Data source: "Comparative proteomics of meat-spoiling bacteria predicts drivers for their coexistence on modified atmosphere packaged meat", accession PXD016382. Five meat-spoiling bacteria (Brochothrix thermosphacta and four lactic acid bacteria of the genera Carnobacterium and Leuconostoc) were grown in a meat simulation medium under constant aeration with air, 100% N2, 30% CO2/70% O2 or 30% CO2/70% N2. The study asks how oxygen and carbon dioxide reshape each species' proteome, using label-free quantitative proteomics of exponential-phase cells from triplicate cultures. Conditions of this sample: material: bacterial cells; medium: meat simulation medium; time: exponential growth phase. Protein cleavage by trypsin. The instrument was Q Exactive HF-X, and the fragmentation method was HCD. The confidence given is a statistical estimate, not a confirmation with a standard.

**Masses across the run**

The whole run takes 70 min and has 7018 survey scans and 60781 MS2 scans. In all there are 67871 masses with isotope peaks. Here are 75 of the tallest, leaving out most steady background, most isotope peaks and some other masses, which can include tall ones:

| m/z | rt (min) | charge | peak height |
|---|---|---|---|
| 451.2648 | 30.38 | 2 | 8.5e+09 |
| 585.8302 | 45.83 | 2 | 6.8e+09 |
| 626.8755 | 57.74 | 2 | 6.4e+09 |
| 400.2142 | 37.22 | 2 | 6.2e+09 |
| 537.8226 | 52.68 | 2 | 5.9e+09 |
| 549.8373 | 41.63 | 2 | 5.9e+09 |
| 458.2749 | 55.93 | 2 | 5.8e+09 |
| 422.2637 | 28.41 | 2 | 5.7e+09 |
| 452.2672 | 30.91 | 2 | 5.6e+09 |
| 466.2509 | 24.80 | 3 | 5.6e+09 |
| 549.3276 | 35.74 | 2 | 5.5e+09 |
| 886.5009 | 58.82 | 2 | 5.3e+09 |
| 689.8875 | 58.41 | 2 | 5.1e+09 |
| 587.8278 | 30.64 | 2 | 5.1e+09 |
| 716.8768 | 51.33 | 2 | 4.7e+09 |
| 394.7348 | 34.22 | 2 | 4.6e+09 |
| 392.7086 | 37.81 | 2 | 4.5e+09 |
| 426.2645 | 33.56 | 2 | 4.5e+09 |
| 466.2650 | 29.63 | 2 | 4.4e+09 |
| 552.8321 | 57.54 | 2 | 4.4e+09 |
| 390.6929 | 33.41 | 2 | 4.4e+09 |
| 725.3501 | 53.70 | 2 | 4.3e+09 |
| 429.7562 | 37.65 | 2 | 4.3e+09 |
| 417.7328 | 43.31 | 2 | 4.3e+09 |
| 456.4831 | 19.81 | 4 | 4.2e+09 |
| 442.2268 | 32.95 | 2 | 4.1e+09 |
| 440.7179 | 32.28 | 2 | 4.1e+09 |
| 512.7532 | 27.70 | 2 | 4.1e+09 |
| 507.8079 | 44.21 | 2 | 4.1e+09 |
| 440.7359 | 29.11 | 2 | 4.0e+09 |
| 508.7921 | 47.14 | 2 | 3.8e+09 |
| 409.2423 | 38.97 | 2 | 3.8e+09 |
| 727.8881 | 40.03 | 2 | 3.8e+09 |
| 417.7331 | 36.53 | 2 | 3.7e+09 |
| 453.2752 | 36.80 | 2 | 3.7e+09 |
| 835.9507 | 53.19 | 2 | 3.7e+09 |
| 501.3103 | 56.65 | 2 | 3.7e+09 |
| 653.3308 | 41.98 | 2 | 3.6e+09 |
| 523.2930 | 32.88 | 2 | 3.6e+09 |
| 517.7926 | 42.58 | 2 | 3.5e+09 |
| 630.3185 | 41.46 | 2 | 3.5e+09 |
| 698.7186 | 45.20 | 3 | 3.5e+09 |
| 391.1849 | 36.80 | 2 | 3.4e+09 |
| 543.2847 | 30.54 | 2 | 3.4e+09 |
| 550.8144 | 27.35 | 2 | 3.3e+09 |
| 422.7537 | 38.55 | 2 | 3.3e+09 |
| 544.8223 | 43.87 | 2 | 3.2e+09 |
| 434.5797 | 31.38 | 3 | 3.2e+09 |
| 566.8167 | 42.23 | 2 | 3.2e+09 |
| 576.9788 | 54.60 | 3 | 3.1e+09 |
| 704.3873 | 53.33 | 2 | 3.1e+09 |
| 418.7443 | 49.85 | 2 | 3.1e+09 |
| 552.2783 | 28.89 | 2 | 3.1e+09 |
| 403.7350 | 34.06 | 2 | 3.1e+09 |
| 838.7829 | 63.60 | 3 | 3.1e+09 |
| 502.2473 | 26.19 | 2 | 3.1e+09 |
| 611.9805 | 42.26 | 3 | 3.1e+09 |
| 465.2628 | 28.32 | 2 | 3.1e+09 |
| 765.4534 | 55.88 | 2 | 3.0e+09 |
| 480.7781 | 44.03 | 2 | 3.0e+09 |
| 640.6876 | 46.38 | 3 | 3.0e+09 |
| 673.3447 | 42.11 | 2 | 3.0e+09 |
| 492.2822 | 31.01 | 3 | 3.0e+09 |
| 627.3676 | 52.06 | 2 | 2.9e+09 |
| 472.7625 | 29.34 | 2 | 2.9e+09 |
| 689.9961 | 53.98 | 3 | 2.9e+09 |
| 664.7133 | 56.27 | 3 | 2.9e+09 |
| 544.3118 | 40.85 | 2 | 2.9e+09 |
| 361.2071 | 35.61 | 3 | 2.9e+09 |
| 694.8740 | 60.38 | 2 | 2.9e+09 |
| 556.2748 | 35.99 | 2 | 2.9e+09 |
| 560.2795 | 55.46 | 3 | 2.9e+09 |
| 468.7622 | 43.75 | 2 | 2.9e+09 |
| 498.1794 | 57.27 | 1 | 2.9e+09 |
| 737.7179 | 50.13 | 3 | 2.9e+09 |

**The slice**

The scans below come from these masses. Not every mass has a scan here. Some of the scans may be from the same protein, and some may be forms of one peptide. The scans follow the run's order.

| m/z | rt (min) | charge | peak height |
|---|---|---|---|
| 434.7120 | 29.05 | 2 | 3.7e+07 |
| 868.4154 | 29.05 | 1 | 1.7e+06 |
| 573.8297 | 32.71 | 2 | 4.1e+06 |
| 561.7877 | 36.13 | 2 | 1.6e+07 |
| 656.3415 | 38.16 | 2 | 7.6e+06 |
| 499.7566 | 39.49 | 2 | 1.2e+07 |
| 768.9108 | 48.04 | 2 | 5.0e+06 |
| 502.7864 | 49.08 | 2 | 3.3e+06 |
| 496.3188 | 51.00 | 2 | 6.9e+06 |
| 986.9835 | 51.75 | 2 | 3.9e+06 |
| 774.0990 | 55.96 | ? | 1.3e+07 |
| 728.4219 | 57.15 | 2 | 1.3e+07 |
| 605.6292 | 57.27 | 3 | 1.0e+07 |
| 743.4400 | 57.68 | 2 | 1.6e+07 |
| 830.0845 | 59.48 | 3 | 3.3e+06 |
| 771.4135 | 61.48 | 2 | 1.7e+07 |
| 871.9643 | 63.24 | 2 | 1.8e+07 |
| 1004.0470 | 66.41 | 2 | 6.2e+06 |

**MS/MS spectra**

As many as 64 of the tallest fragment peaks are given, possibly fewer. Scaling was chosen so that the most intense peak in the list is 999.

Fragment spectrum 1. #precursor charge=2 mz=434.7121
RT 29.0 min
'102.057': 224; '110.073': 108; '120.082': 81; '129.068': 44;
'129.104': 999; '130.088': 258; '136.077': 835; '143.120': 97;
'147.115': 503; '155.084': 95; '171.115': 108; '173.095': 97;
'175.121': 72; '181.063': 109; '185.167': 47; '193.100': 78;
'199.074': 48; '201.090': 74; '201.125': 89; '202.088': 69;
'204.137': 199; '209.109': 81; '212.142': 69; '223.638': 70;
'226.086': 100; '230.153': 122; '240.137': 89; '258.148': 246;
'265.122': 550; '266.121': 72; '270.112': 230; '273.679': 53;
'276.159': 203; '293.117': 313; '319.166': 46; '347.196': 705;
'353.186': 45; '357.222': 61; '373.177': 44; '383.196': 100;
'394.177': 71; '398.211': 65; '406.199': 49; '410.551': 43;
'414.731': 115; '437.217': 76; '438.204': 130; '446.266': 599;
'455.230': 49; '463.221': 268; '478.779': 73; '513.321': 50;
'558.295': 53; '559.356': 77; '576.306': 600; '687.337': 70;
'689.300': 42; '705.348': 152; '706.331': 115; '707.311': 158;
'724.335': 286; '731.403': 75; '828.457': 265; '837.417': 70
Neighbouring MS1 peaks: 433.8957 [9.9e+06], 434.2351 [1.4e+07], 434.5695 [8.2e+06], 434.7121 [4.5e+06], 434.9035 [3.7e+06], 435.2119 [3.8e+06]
What each peak is:
m/z 102.057: Imm-E
m/z 129.104: y(1)-H2O
m/z 130.088: y(1)-NH3
m/z 136.077: Imm-Y
m/z 147.115: y(1)
m/z 204.137: y(2)
m/z 240.137: internal LGS-H2O
m/z 258.148: internal LGS
m/z 265.122: a(2)
m/z 293.117: b(2)
m/z 319.166: y(3)
m/z 373.177: internal LGSD
m/z 406.199: b(3)
m/z 463.221: b(4)
m/z 558.295: y(6)-H2O
m/z 576.306: y(6)
m/z 687.337: y(7)-H2O
m/z 705.348: y(7)
Candidates:
1. YELGSDGK | 0.99

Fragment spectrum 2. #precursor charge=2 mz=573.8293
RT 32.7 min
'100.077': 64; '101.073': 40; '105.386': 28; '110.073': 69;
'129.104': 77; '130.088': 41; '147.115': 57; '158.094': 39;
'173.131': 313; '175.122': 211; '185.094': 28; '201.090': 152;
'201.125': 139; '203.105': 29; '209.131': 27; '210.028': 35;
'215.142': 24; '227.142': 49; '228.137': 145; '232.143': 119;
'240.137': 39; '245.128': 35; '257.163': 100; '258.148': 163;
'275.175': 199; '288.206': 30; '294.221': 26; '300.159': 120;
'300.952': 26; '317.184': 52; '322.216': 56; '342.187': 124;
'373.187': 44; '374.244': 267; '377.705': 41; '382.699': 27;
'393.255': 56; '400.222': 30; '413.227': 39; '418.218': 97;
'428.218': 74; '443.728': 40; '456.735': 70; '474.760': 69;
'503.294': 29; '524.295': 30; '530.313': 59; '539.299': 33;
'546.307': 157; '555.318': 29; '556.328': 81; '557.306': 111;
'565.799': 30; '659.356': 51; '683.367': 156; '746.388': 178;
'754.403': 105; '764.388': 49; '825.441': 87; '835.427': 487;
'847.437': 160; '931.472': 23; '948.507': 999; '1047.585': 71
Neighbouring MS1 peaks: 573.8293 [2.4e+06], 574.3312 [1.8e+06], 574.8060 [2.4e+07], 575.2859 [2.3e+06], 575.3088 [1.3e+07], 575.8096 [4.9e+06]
What each peak is: none
Candidates: unassigned

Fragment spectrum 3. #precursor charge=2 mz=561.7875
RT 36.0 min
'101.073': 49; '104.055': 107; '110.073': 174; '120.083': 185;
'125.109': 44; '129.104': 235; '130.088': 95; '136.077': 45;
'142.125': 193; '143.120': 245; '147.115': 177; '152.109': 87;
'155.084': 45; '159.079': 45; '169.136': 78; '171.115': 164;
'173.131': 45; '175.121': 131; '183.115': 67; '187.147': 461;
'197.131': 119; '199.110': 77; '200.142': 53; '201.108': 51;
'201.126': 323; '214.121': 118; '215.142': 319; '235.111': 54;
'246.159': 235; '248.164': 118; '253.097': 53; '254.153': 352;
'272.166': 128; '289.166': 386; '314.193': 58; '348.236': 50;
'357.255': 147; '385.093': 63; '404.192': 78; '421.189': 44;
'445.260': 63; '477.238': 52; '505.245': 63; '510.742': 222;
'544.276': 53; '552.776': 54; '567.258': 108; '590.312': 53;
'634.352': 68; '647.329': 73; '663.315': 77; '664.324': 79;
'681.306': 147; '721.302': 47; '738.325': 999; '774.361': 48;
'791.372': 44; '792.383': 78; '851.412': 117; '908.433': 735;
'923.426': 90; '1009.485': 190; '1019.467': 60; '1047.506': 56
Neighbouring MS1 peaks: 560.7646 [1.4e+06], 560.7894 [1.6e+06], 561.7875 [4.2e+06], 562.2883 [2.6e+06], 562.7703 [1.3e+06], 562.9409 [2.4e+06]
What each peak is:
m/z 136.077: Imm-Y
m/z 143.120: internal GI-CO
m/z 159.079: internal TG
m/z 171.115: internal GI
m/z 175.121: y(1)
m/z 187.147: a(2)
m/z 197.131: b(2)-H2O
m/z 215.142: b(2)
m/z 254.153: b(3)-H2O
m/z 272.166: b(3)
m/z 289.166: y(2)
m/z 404.192: y(3)
m/z 505.245: y(9)^2
m/z 552.776: prec-H2O^2
m/z 567.258: y(4)
m/z 681.306: y(5)
m/z 721.302: y(6)-NH3
m/z 738.325: y(6)
m/z 851.412: y(7)
m/z 908.433: y(8)
m/z 1009.485: y(9)
Candidates:
1. LTGIGNYDNR | 0.99

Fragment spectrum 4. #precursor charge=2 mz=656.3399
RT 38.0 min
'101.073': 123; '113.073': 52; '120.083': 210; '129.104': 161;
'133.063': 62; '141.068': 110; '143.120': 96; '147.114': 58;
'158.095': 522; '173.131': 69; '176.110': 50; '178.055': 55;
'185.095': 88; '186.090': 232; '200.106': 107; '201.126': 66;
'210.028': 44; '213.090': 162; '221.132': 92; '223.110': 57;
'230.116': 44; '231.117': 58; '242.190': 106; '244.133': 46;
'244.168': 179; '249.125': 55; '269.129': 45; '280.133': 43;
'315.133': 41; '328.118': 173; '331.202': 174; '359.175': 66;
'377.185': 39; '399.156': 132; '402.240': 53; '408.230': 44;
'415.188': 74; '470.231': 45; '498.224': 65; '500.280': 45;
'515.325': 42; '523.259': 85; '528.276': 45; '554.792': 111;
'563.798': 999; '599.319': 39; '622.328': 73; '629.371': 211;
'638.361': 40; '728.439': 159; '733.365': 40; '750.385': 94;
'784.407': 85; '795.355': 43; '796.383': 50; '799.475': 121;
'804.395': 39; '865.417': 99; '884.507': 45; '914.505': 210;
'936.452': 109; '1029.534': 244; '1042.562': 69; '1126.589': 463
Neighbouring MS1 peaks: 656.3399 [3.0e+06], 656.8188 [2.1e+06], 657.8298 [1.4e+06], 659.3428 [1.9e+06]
What each peak is:
m/z 129.104: y(1)-H2O
m/z 147.114: y(1)
m/z 158.095: a(2)
m/z 185.095: internal SP
m/z 186.090: b(2)
m/z 213.090: internal PD
m/z 244.168: y(2)
m/z 328.118: internal PDD
m/z 331.202: y(3)
m/z 399.156: internal APDD
m/z 402.240: y(4)
m/z 498.224: internal PDDAV
m/z 515.325: y(5)
m/z 554.792: y(11)-H2O^2
m/z 563.798: y(11)^2
m/z 599.319: y(12)^2
m/z 629.371: y(6)
m/z 728.439: y(7)
m/z 799.475: y(8)
m/z 914.505: y(9)
m/z 1029.534: y(10)
m/z 1126.589: y(11)
Candidates:
1. NAPDDAVNLASPK | 0.99

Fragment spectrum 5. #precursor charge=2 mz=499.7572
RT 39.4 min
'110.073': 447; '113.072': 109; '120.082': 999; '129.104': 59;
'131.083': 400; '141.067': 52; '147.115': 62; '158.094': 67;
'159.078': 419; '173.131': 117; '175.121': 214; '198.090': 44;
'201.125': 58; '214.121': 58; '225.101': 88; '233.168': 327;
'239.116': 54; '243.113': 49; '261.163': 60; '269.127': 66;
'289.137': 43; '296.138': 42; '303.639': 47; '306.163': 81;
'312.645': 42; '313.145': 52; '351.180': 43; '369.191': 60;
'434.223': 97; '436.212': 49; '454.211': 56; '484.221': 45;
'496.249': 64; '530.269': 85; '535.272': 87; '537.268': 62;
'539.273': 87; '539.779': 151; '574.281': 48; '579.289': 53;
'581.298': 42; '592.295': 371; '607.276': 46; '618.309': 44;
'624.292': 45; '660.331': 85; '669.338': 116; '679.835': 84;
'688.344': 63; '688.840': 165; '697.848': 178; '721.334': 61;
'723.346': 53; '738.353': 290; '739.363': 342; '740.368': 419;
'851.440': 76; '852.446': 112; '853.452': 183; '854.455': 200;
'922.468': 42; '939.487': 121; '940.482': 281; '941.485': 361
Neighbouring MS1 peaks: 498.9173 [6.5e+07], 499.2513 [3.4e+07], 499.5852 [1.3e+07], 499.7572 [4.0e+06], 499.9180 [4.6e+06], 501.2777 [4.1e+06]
What each peak is:
m/z 120.082: Imm-F
m/z 129.104: y(1)-H2O
m/z 147.115: y(1)
m/z 233.168: a(2)
m/z 261.163: b(2)
m/z 496.249: y(4)
m/z 607.276: y(5)-NH3
m/z 721.334: y(6)-NH3
m/z 738.353: y(6)
m/z 851.440: y(7)
Candidates:
1. FLNQSFDK | 0.99
Probable co-eluting peptide: TGTGTHSLFGTQMR [z=3] - b(2) 159.078, y(1) 175.121, y(2) 306.163, y(3) 434.223, y(4) 535.272, y(5) 592.295, y(6) 739.363, y(7) 852.446, y(8) 939.487

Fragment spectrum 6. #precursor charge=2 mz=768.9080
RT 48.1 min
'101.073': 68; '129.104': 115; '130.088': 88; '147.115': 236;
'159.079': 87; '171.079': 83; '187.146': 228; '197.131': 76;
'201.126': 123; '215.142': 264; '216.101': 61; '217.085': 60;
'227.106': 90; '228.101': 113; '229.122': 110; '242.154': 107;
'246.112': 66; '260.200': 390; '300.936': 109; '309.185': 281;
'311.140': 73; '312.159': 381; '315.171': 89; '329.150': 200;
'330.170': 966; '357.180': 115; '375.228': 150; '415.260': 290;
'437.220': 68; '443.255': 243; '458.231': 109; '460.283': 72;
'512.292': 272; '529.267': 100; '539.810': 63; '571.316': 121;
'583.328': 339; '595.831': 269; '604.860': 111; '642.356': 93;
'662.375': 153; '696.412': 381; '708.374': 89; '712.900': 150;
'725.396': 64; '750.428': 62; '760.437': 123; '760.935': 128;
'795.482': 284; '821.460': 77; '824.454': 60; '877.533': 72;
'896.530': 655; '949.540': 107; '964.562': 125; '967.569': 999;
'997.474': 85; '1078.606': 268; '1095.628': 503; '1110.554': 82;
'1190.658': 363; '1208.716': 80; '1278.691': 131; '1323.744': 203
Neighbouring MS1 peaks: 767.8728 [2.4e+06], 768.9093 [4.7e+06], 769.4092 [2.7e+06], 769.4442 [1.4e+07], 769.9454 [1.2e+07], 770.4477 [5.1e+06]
What each peak is:
m/z 129.104: y(1)-H2O
m/z 130.088: y(1)-NH3
m/z 147.115: y(1)
m/z 159.079: b(2)
m/z 228.101: b(3)-H2O
m/z 246.112: b(3)
m/z 260.200: y(2)
m/z 329.150: b(4)-H2O
m/z 595.831: y(12)^2
m/z 877.533: y(9)
m/z 964.562: y(10)
m/z 1190.658: y(12)
Candidates:
1. TGSTPESGAAFTGIIK | 0.90
Probable co-eluting peptide: LTDLQATVLAHDIK [z=2] - b(2) 215.142, b(3) 330.170, y(3) 375.228, b(4) 443.255, y(4) 512.292, b(5) 571.316, y(5) 583.328, b(6) 642.356, y(6) 696.412, y(7) 795.482, y(8) 896.530, y(9) 967.569, y(10) 1095.628, y(11) 1208.716, b(12) 1278.691, y(12) 1323.744

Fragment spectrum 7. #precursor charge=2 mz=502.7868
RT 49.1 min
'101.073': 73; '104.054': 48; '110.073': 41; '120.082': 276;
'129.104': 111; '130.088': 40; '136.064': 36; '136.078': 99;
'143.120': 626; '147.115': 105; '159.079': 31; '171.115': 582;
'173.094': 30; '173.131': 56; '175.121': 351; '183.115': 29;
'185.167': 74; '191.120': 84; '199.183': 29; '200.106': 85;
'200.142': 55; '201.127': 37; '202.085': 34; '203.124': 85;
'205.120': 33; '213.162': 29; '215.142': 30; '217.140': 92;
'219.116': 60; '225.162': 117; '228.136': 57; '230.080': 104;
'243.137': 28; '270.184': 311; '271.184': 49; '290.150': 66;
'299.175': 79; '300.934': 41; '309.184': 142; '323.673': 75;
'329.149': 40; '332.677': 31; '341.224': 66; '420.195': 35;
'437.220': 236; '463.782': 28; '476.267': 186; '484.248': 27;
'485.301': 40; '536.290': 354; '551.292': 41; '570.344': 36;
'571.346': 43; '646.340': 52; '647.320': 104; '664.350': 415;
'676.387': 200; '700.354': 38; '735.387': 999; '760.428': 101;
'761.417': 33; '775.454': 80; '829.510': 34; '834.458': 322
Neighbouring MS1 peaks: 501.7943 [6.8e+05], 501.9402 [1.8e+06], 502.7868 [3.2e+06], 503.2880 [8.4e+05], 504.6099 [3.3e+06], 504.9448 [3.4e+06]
What each peak is:
m/z 101.073: Imm-Q
m/z 120.082: Imm-F
m/z 143.120: a(2)
m/z 171.115: b(2)
m/z 175.121: y(1)
m/z 185.167: internal LV-CO
m/z 200.106: internal AQ
m/z 200.142: internal QV-CO
m/z 213.162: internal LV
m/z 228.136: internal QV
m/z 270.184: b(3)
m/z 290.150: y(2)
m/z 299.175: internal VAQ
m/z 323.673: y(5)-H2O^2
m/z 332.677: y(5)^2
m/z 341.224: b(4)
m/z 420.195: y(3)-NH3
m/z 437.220: y(3)
m/z 536.290: y(4)
m/z 646.340: y(5)-H2O
m/z 647.320: y(5)-NH3
m/z 664.350: y(5)
m/z 735.387: y(6)
m/z 834.458: y(7)
Candidates:
1. GLVAQVFDR | 0.99

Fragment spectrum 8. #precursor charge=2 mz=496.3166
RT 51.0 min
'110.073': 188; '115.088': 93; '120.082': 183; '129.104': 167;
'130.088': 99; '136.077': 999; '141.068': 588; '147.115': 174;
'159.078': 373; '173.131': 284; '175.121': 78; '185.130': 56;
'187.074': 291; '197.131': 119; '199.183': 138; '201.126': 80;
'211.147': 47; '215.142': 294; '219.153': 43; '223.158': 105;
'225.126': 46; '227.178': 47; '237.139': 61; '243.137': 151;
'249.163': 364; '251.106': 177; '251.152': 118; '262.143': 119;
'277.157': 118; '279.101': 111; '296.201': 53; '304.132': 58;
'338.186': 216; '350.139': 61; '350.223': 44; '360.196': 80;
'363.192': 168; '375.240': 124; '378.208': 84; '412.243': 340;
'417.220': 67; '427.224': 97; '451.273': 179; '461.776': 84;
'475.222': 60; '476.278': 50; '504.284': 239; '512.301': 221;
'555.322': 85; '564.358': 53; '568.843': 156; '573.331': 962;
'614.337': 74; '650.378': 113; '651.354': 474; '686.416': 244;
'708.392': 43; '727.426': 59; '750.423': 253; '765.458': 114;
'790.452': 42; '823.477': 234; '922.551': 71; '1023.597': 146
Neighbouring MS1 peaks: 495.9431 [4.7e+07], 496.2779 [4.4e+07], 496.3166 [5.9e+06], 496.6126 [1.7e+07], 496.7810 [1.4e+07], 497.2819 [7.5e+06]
What each peak is:
m/z 129.104: y(1)-H2O
m/z 130.088: y(1)-NH3
m/z 136.077: Imm-Y
m/z 147.115: y(1)
m/z 199.183: a(2)
m/z 227.178: b(2)
m/z 765.458: y(7)
Candidates:
1. LLTAYAVLK | 0.65
2. something else | 0.35

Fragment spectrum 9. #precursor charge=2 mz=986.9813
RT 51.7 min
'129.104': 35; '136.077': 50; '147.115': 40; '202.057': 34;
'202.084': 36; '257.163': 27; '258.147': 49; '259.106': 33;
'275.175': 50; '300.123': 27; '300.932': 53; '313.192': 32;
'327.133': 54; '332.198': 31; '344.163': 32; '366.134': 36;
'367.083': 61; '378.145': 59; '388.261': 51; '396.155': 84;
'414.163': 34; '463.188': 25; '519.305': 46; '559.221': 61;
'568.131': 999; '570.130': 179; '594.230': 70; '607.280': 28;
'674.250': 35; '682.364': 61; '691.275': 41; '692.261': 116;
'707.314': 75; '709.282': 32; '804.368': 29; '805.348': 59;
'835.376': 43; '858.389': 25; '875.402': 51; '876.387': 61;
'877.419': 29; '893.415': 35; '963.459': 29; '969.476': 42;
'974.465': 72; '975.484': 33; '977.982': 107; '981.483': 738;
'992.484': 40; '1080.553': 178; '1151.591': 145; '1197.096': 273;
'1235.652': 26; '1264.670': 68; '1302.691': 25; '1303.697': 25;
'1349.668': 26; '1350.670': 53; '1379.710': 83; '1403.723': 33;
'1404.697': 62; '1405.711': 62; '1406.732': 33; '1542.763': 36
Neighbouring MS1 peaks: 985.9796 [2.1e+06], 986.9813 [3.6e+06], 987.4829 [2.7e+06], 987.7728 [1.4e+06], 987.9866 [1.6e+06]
What each peak is:
m/z 129.104: y(1)-H2O
m/z 136.077: Imm-Y
m/z 147.115: y(1)
m/z 257.163: y(2)-H2O
m/z 258.147: y(2)-NH3
m/z 275.175: y(2)
m/z 300.123: internal PSD
m/z 327.133: b(4)-NH3
m/z 344.163: b(4)
m/z 366.134: internal SYD
m/z 388.261: y(3)
m/z 414.163: b(5)-NH3
m/z 463.188: internal PSDY
m/z 519.305: y(4)
m/z 594.230: internal PSDYM
m/z 682.364: y(5)
m/z 691.275: b(7)-H2O
m/z 692.261: b(7)-NH3
m/z 707.314: internal PSDYMI
m/z 709.282: b(7)
m/z 804.368: b(8)-H2O
m/z 805.348: b(8)-NH3
m/z 875.402: b(9)-H2O
m/z 876.387: b(9)-NH3
m/z 893.415: b(9)
m/z 963.459: y(8)-H2O
m/z 974.465: b(10)-H2O
m/z 977.982: prec-H2O^2
m/z 981.483: y(8)
m/z 992.484: b(10)
m/z 1080.553: y(9)
m/z 1151.591: y(10)
m/z 1264.670: y(11)
m/z 1379.710: y(12)
m/z 1542.763: y(13)
Candidates:
1. QGGTSYDLAVPSDYMIQK | 0.99

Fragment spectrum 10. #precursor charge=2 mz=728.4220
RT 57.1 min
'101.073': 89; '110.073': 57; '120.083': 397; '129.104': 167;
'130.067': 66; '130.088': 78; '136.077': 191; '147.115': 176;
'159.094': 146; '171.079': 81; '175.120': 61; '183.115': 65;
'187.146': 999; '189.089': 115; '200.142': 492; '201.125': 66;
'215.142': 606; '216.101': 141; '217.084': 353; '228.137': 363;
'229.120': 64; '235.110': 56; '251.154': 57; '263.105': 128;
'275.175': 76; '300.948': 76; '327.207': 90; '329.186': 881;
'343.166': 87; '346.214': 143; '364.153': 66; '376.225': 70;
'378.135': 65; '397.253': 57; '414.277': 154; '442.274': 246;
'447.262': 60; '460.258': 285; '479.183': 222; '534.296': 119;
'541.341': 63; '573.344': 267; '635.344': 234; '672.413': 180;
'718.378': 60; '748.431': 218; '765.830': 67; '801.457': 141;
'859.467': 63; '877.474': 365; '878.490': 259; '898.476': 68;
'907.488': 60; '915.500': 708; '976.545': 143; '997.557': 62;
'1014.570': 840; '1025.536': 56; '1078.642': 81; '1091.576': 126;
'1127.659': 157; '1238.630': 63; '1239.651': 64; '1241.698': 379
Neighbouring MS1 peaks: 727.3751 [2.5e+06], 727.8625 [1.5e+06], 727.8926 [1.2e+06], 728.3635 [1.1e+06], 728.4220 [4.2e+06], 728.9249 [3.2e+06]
What each peak is:
m/z 101.073: Imm-Q
m/z 129.104: y(1)-H2O
m/z 130.088: y(1)-NH3
m/z 147.115: y(1)
m/z 187.146: a(2)
m/z 200.142: internal LN-CO
m/z 201.125: internal EV-CO
m/z 215.142: b(2)
m/z 228.137: internal LN
m/z 229.120: internal EV
m/z 275.175: y(2)
m/z 327.207: internal NIV
m/z 329.186: b(3)
m/z 343.166: internal VNE
m/z 346.214: y(3)
m/z 414.277: a(4)
m/z 442.274: b(4)
m/z 460.258: y(4)
m/z 541.341: b(5)
m/z 573.344: y(5)
m/z 672.413: y(6)
m/z 801.457: y(7)
m/z 898.476: y(8)-NH3
m/z 915.500: y(8)
m/z 1014.570: y(9)
m/z 1127.659: y(10)
m/z 1241.698: y(11)
Candidates:
1. TLNIVNEVLNAQK | 0.99
Probable co-eluting peptide: TDFDVELTSAGTAK [z=2] - b(2) 217.084, b(3) 364.153, y(4) 376.225, y(5) 447.262, b(4) 479.183, y(6) 534.296, y(7) 635.344, y(8) 748.431, y(9) 877.474, y(10) 976.545, y(11) 1091.576

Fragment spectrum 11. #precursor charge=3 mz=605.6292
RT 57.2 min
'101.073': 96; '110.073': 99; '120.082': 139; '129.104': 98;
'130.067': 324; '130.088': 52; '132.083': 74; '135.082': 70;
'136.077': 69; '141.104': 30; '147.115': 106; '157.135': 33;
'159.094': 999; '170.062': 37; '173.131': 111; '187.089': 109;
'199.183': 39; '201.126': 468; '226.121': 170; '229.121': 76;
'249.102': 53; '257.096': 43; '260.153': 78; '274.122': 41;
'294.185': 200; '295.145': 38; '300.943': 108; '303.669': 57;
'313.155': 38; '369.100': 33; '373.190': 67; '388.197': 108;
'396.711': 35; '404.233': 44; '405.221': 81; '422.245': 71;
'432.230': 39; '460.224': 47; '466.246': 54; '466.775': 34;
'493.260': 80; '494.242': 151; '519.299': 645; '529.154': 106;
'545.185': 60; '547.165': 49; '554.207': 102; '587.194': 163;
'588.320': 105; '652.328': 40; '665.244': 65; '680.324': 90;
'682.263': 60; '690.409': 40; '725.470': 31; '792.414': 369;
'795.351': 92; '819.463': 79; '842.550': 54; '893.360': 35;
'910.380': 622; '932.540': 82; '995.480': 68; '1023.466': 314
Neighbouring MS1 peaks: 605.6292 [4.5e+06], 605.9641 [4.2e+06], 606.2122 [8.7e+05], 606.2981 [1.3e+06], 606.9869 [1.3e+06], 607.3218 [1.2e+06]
What each peak is:
m/z 101.073: Imm-Q
m/z 110.073: Imm-H
m/z 120.082: Imm-F
m/z 129.104: y(1)-H2O
m/z 130.088: y(1)-NH3
m/z 147.115: y(1)
m/z 159.094: Imm-W
m/z 201.126: a(2)
m/z 226.121: internal PQ
m/z 229.121: b(2)
m/z 260.153: y(4)^2
m/z 274.122: internal WS
m/z 294.185: y(2)
m/z 295.145: internal SPQ-H2O
m/z 303.669: y(5)^2
m/z 313.155: internal SPQ
m/z 373.190: internal PQF
m/z 388.197: y(6)-NH3^2
m/z 396.711: y(6)^2
m/z 404.233: y(3)-H2O
m/z 405.221: y(3)-NH3
m/z 422.245: y(3)
m/z 460.224: internal SPQF
m/z 466.246: a(4)
m/z 494.242: b(4)
m/z 519.299: y(4)
m/z 554.207: internal HWDD
m/z 588.320: y(5)-H2O
m/z 652.328: a(5)
m/z 680.324: b(5)
m/z 792.414: y(6)
m/z 795.351: b(6)
m/z 893.360: b(7)-NH3
m/z 910.380: b(7)
m/z 1023.466: b(8)
Candidates:
1. DIQHWDDLWSPQFK | 0.99

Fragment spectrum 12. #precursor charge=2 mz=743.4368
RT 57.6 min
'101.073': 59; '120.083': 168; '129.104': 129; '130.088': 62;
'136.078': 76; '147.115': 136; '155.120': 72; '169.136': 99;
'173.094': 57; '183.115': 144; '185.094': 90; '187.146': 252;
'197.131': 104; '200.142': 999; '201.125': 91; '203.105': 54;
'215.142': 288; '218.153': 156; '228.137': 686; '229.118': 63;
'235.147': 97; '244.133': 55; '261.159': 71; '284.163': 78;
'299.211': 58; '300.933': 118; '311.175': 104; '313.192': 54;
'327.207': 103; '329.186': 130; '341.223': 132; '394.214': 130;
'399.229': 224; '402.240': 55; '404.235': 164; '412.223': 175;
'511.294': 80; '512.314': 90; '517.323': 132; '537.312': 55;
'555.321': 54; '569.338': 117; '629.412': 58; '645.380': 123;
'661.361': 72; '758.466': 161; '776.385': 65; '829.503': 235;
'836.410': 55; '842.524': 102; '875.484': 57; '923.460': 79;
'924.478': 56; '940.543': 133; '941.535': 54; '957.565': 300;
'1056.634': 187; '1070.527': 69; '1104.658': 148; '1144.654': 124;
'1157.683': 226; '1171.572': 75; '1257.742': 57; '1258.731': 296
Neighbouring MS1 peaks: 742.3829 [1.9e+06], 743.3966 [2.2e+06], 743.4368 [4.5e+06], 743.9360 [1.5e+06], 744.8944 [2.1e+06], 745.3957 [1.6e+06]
What each peak is:
m/z 101.073: Imm-Q
m/z 129.104: y(1)-H2O
m/z 130.088: y(1)-NH3
m/z 147.115: y(1)
m/z 185.094: internal TT-H2O
m/z 187.146: internal LT-CO
m/z 197.131: internal LT-H2O
m/z 200.142: a(2)
m/z 201.125: y(2)-NH3
m/z 203.105: internal TT
m/z 215.142: internal LT
m/z 218.153: y(2)
m/z 228.137: b(2)
m/z 311.175: b(3)-H2O
m/z 313.192: internal QAL
m/z 329.186: b(3)
m/z 404.235: y(3)
m/z 412.223: b(4)-H2O
m/z 511.294: b(5)-H2O
m/z 517.323: y(4)
m/z 645.380: y(5)
m/z 758.466: y(6)
m/z 829.503: y(7)
m/z 940.543: y(8)-NH3
m/z 957.565: y(8)
m/z 1056.634: y(9)
m/z 1157.683: y(10)
m/z 1258.731: y(11)
Candidates:
1. NLTTVQALQLWAK | 0.99

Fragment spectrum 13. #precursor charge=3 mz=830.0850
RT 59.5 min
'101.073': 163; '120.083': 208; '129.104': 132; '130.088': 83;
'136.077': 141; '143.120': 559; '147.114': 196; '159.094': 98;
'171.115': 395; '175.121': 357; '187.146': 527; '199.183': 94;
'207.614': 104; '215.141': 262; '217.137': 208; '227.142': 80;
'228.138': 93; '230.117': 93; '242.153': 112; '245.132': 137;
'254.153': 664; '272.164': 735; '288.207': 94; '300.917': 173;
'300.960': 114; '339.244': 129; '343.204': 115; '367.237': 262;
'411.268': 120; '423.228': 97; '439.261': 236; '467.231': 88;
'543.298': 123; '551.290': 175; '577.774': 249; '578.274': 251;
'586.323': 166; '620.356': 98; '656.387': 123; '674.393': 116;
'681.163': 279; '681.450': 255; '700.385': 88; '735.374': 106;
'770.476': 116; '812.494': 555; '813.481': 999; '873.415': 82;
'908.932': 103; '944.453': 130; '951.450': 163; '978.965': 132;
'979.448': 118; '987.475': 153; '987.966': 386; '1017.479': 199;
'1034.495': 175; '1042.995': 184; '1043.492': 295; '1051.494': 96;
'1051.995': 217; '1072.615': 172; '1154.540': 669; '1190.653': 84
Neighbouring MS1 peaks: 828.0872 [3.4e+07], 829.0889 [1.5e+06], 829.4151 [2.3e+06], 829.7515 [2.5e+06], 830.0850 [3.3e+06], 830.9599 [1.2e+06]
What each peak is: none
Candidates: no reliable match

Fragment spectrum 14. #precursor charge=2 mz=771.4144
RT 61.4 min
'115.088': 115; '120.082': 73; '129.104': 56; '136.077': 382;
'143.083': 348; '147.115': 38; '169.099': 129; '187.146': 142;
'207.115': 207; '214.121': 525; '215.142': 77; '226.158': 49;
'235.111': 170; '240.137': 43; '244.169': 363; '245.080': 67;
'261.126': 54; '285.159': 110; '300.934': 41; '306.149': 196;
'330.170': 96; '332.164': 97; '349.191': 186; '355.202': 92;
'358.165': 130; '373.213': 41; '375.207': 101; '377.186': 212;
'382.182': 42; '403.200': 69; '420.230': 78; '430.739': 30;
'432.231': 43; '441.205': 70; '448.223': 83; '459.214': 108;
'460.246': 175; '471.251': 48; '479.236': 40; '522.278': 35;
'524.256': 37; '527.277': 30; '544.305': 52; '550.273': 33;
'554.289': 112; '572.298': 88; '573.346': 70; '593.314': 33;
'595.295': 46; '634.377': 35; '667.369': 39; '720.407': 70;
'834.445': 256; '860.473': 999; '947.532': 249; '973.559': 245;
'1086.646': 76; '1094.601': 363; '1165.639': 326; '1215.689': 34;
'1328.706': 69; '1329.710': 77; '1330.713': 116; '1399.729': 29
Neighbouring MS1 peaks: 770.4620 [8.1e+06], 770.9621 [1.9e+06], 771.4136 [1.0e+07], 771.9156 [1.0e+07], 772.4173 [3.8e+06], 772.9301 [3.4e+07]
What each peak is:
m/z 115.088: a(2)
m/z 120.082: Imm-F
m/z 129.104: y(1)-H2O
m/z 136.077: Imm-Y
m/z 143.083: b(2)
m/z 147.115: y(1)
m/z 207.115: internal AY-CO
m/z 214.121: b(3)
m/z 226.158: y(2)-H2O
m/z 235.111: internal AY
m/z 244.169: y(2)
m/z 306.149: internal AAY
m/z 330.170: internal ISE
m/z 349.191: a(4)
m/z 355.202: y(3)-H2O
m/z 373.213: y(3)
m/z 375.207: internal FLN
m/z 377.186: b(4)
m/z 382.182: internal YAF
m/z 420.230: a(5)
m/z 448.223: b(5)
m/z 460.246: y(4)
m/z 522.278: internal FLNF
m/z 595.295: b(6)
m/z 720.407: y(6)
m/z 834.445: y(7)
m/z 947.532: y(8)
m/z 1094.601: y(9)
m/z 1165.639: y(10)
m/z 1328.706: y(11)
m/z 1329.710: y(11) isotope
m/z 1330.713: y(11) 2nd isotope
Candidates:
1. AAAYAFLNFISEPK | 0.99

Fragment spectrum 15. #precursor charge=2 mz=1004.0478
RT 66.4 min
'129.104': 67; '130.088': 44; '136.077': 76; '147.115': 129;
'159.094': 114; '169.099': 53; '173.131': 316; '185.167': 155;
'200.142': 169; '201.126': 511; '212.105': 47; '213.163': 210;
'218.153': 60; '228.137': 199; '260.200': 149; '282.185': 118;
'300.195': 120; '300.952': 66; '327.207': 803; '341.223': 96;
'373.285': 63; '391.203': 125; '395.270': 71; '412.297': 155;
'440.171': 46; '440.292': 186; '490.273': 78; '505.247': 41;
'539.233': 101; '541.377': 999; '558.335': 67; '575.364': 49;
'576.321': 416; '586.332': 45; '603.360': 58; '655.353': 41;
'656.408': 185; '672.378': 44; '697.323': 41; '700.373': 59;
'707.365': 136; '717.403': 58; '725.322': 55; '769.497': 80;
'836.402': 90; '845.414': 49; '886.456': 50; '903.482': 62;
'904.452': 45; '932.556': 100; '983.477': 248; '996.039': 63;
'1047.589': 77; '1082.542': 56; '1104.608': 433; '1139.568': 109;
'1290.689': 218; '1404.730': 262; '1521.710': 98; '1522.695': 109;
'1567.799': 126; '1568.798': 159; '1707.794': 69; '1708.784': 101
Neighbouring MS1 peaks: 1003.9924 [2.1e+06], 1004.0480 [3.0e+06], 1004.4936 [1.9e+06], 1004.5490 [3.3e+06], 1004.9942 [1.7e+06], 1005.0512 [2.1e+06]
What each peak is:
m/z 129.104: y(1)-H2O
m/z 130.088: y(1)-NH3
m/z 136.077: Imm-Y
m/z 147.115: y(1)
m/z 159.094: Imm-W
m/z 169.099: internal PA
m/z 185.167: a(2)
m/z 200.142: internal LN-CO
m/z 213.163: b(2)
m/z 228.137: internal LN
m/z 260.200: y(2)
m/z 282.185: internal PAL
m/z 327.207: b(3)
m/z 341.223: internal LNL
m/z 373.285: y(3)
m/z 391.203: internal NLY
m/z 395.270: internal PALL
m/z 412.297: a(4)
m/z 440.292: b(4)
m/z 505.247: internal NLYN
m/z 541.377: y(5)
m/z 575.364: a(5)
m/z 586.332: b(5)-NH3
m/z 603.360: b(5)
m/z 656.408: y(6)
m/z 700.373: b(6)-NH3
m/z 717.403: b(6)
m/z 769.497: y(7)
m/z 886.456: b(7)-NH3
m/z 903.482: b(7)
m/z 932.556: y(8)
m/z 1047.589: y(9)
m/z 1104.608: y(10)
m/z 1290.689: y(11)
m/z 1404.730: y(12)
m/z 1567.799: y(13)
m/z 1568.798: y(13) isotope
Candidates:
1. VLNLYNWGDYIDPALLK | 0.99

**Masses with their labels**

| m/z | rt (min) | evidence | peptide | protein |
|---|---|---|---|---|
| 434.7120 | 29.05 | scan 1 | YELGSDGK | 5'-methylthioadenosine/S-adenosylhomocysteine nucleosidase (A0AB35FWY0) |
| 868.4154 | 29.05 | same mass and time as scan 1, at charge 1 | YELGSDGK | 5'-methylthioadenosine/S-adenosylhomocysteine nucleosidase (A0AB35FWY0) |
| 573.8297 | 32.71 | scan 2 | unassigned | - |
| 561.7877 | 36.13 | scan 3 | LTGIGNYDNR | ABC transporter substrate-binding protein (A0AB35G040) |
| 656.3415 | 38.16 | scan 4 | NAPDDAVNLASPK | D-alanyl-D-alanine carboxypeptidase (A0AB35FXL3) |
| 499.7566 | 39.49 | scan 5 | FLNQSFDK | ABC transporter substrate-binding protein (A0AB35G040) |
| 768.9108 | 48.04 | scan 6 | TGSTPESGAAFTGIIK | D-alanyl-D-alanine carboxypeptidase (A0AB35FXL3) |
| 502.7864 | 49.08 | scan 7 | GLVAQVFDR | GNAT family N-acetyltransferase (A0AB35FX60) |
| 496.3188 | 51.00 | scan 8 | LLTAYAVLK (uncertain) | D-alanyl-D-alanine carboxypeptidase (A0AB35FXL3), if the peptide is right |
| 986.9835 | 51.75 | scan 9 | QGGTSYDLAVPSDYMIQK | ABC transporter substrate-binding protein (A0AB35G040) |
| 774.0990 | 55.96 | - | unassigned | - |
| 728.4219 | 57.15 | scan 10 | TLNIVNEVLNAQK | D-alanyl-D-alanine carboxypeptidase (A0AB35FXL3) |
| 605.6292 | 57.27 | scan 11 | DIQHWDDLWSPQFK | ABC transporter substrate-binding protein (A0AB35G040) |
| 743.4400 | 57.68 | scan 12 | NLTTVQALQLWAK | D-alanyl-D-alanine carboxypeptidase (A0AB35FXL3) |
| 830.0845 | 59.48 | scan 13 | unassigned | - |
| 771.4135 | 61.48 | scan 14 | AAAYAFLNFISEPK | ABC transporter substrate-binding protein (A0AB35G040) |
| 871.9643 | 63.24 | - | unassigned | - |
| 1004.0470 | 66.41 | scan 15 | VLNLYNWGDYIDPALLK | ABC transporter substrate-binding protein (A0AB35G040) |

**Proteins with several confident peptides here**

- Scans 3, 5, 9, 11, 14 and 15: 6 peptides of ABC transporter substrate-binding protein (KII88_06610, A0AB35G040). These scans cover residues 38-54, 81-98, 113-130, 156-169 and 278-291 of its 359 residues.
- Scans 4, 6, 10 and 12: 4 peptides of D-alanyl-D-alanine carboxypeptidase (KII88_02650, A0AB35FXL3). These scans cover residues 144-156, 183-195, 256-271 and 298-310 of its 420 residues. Scan 8 may belong here too.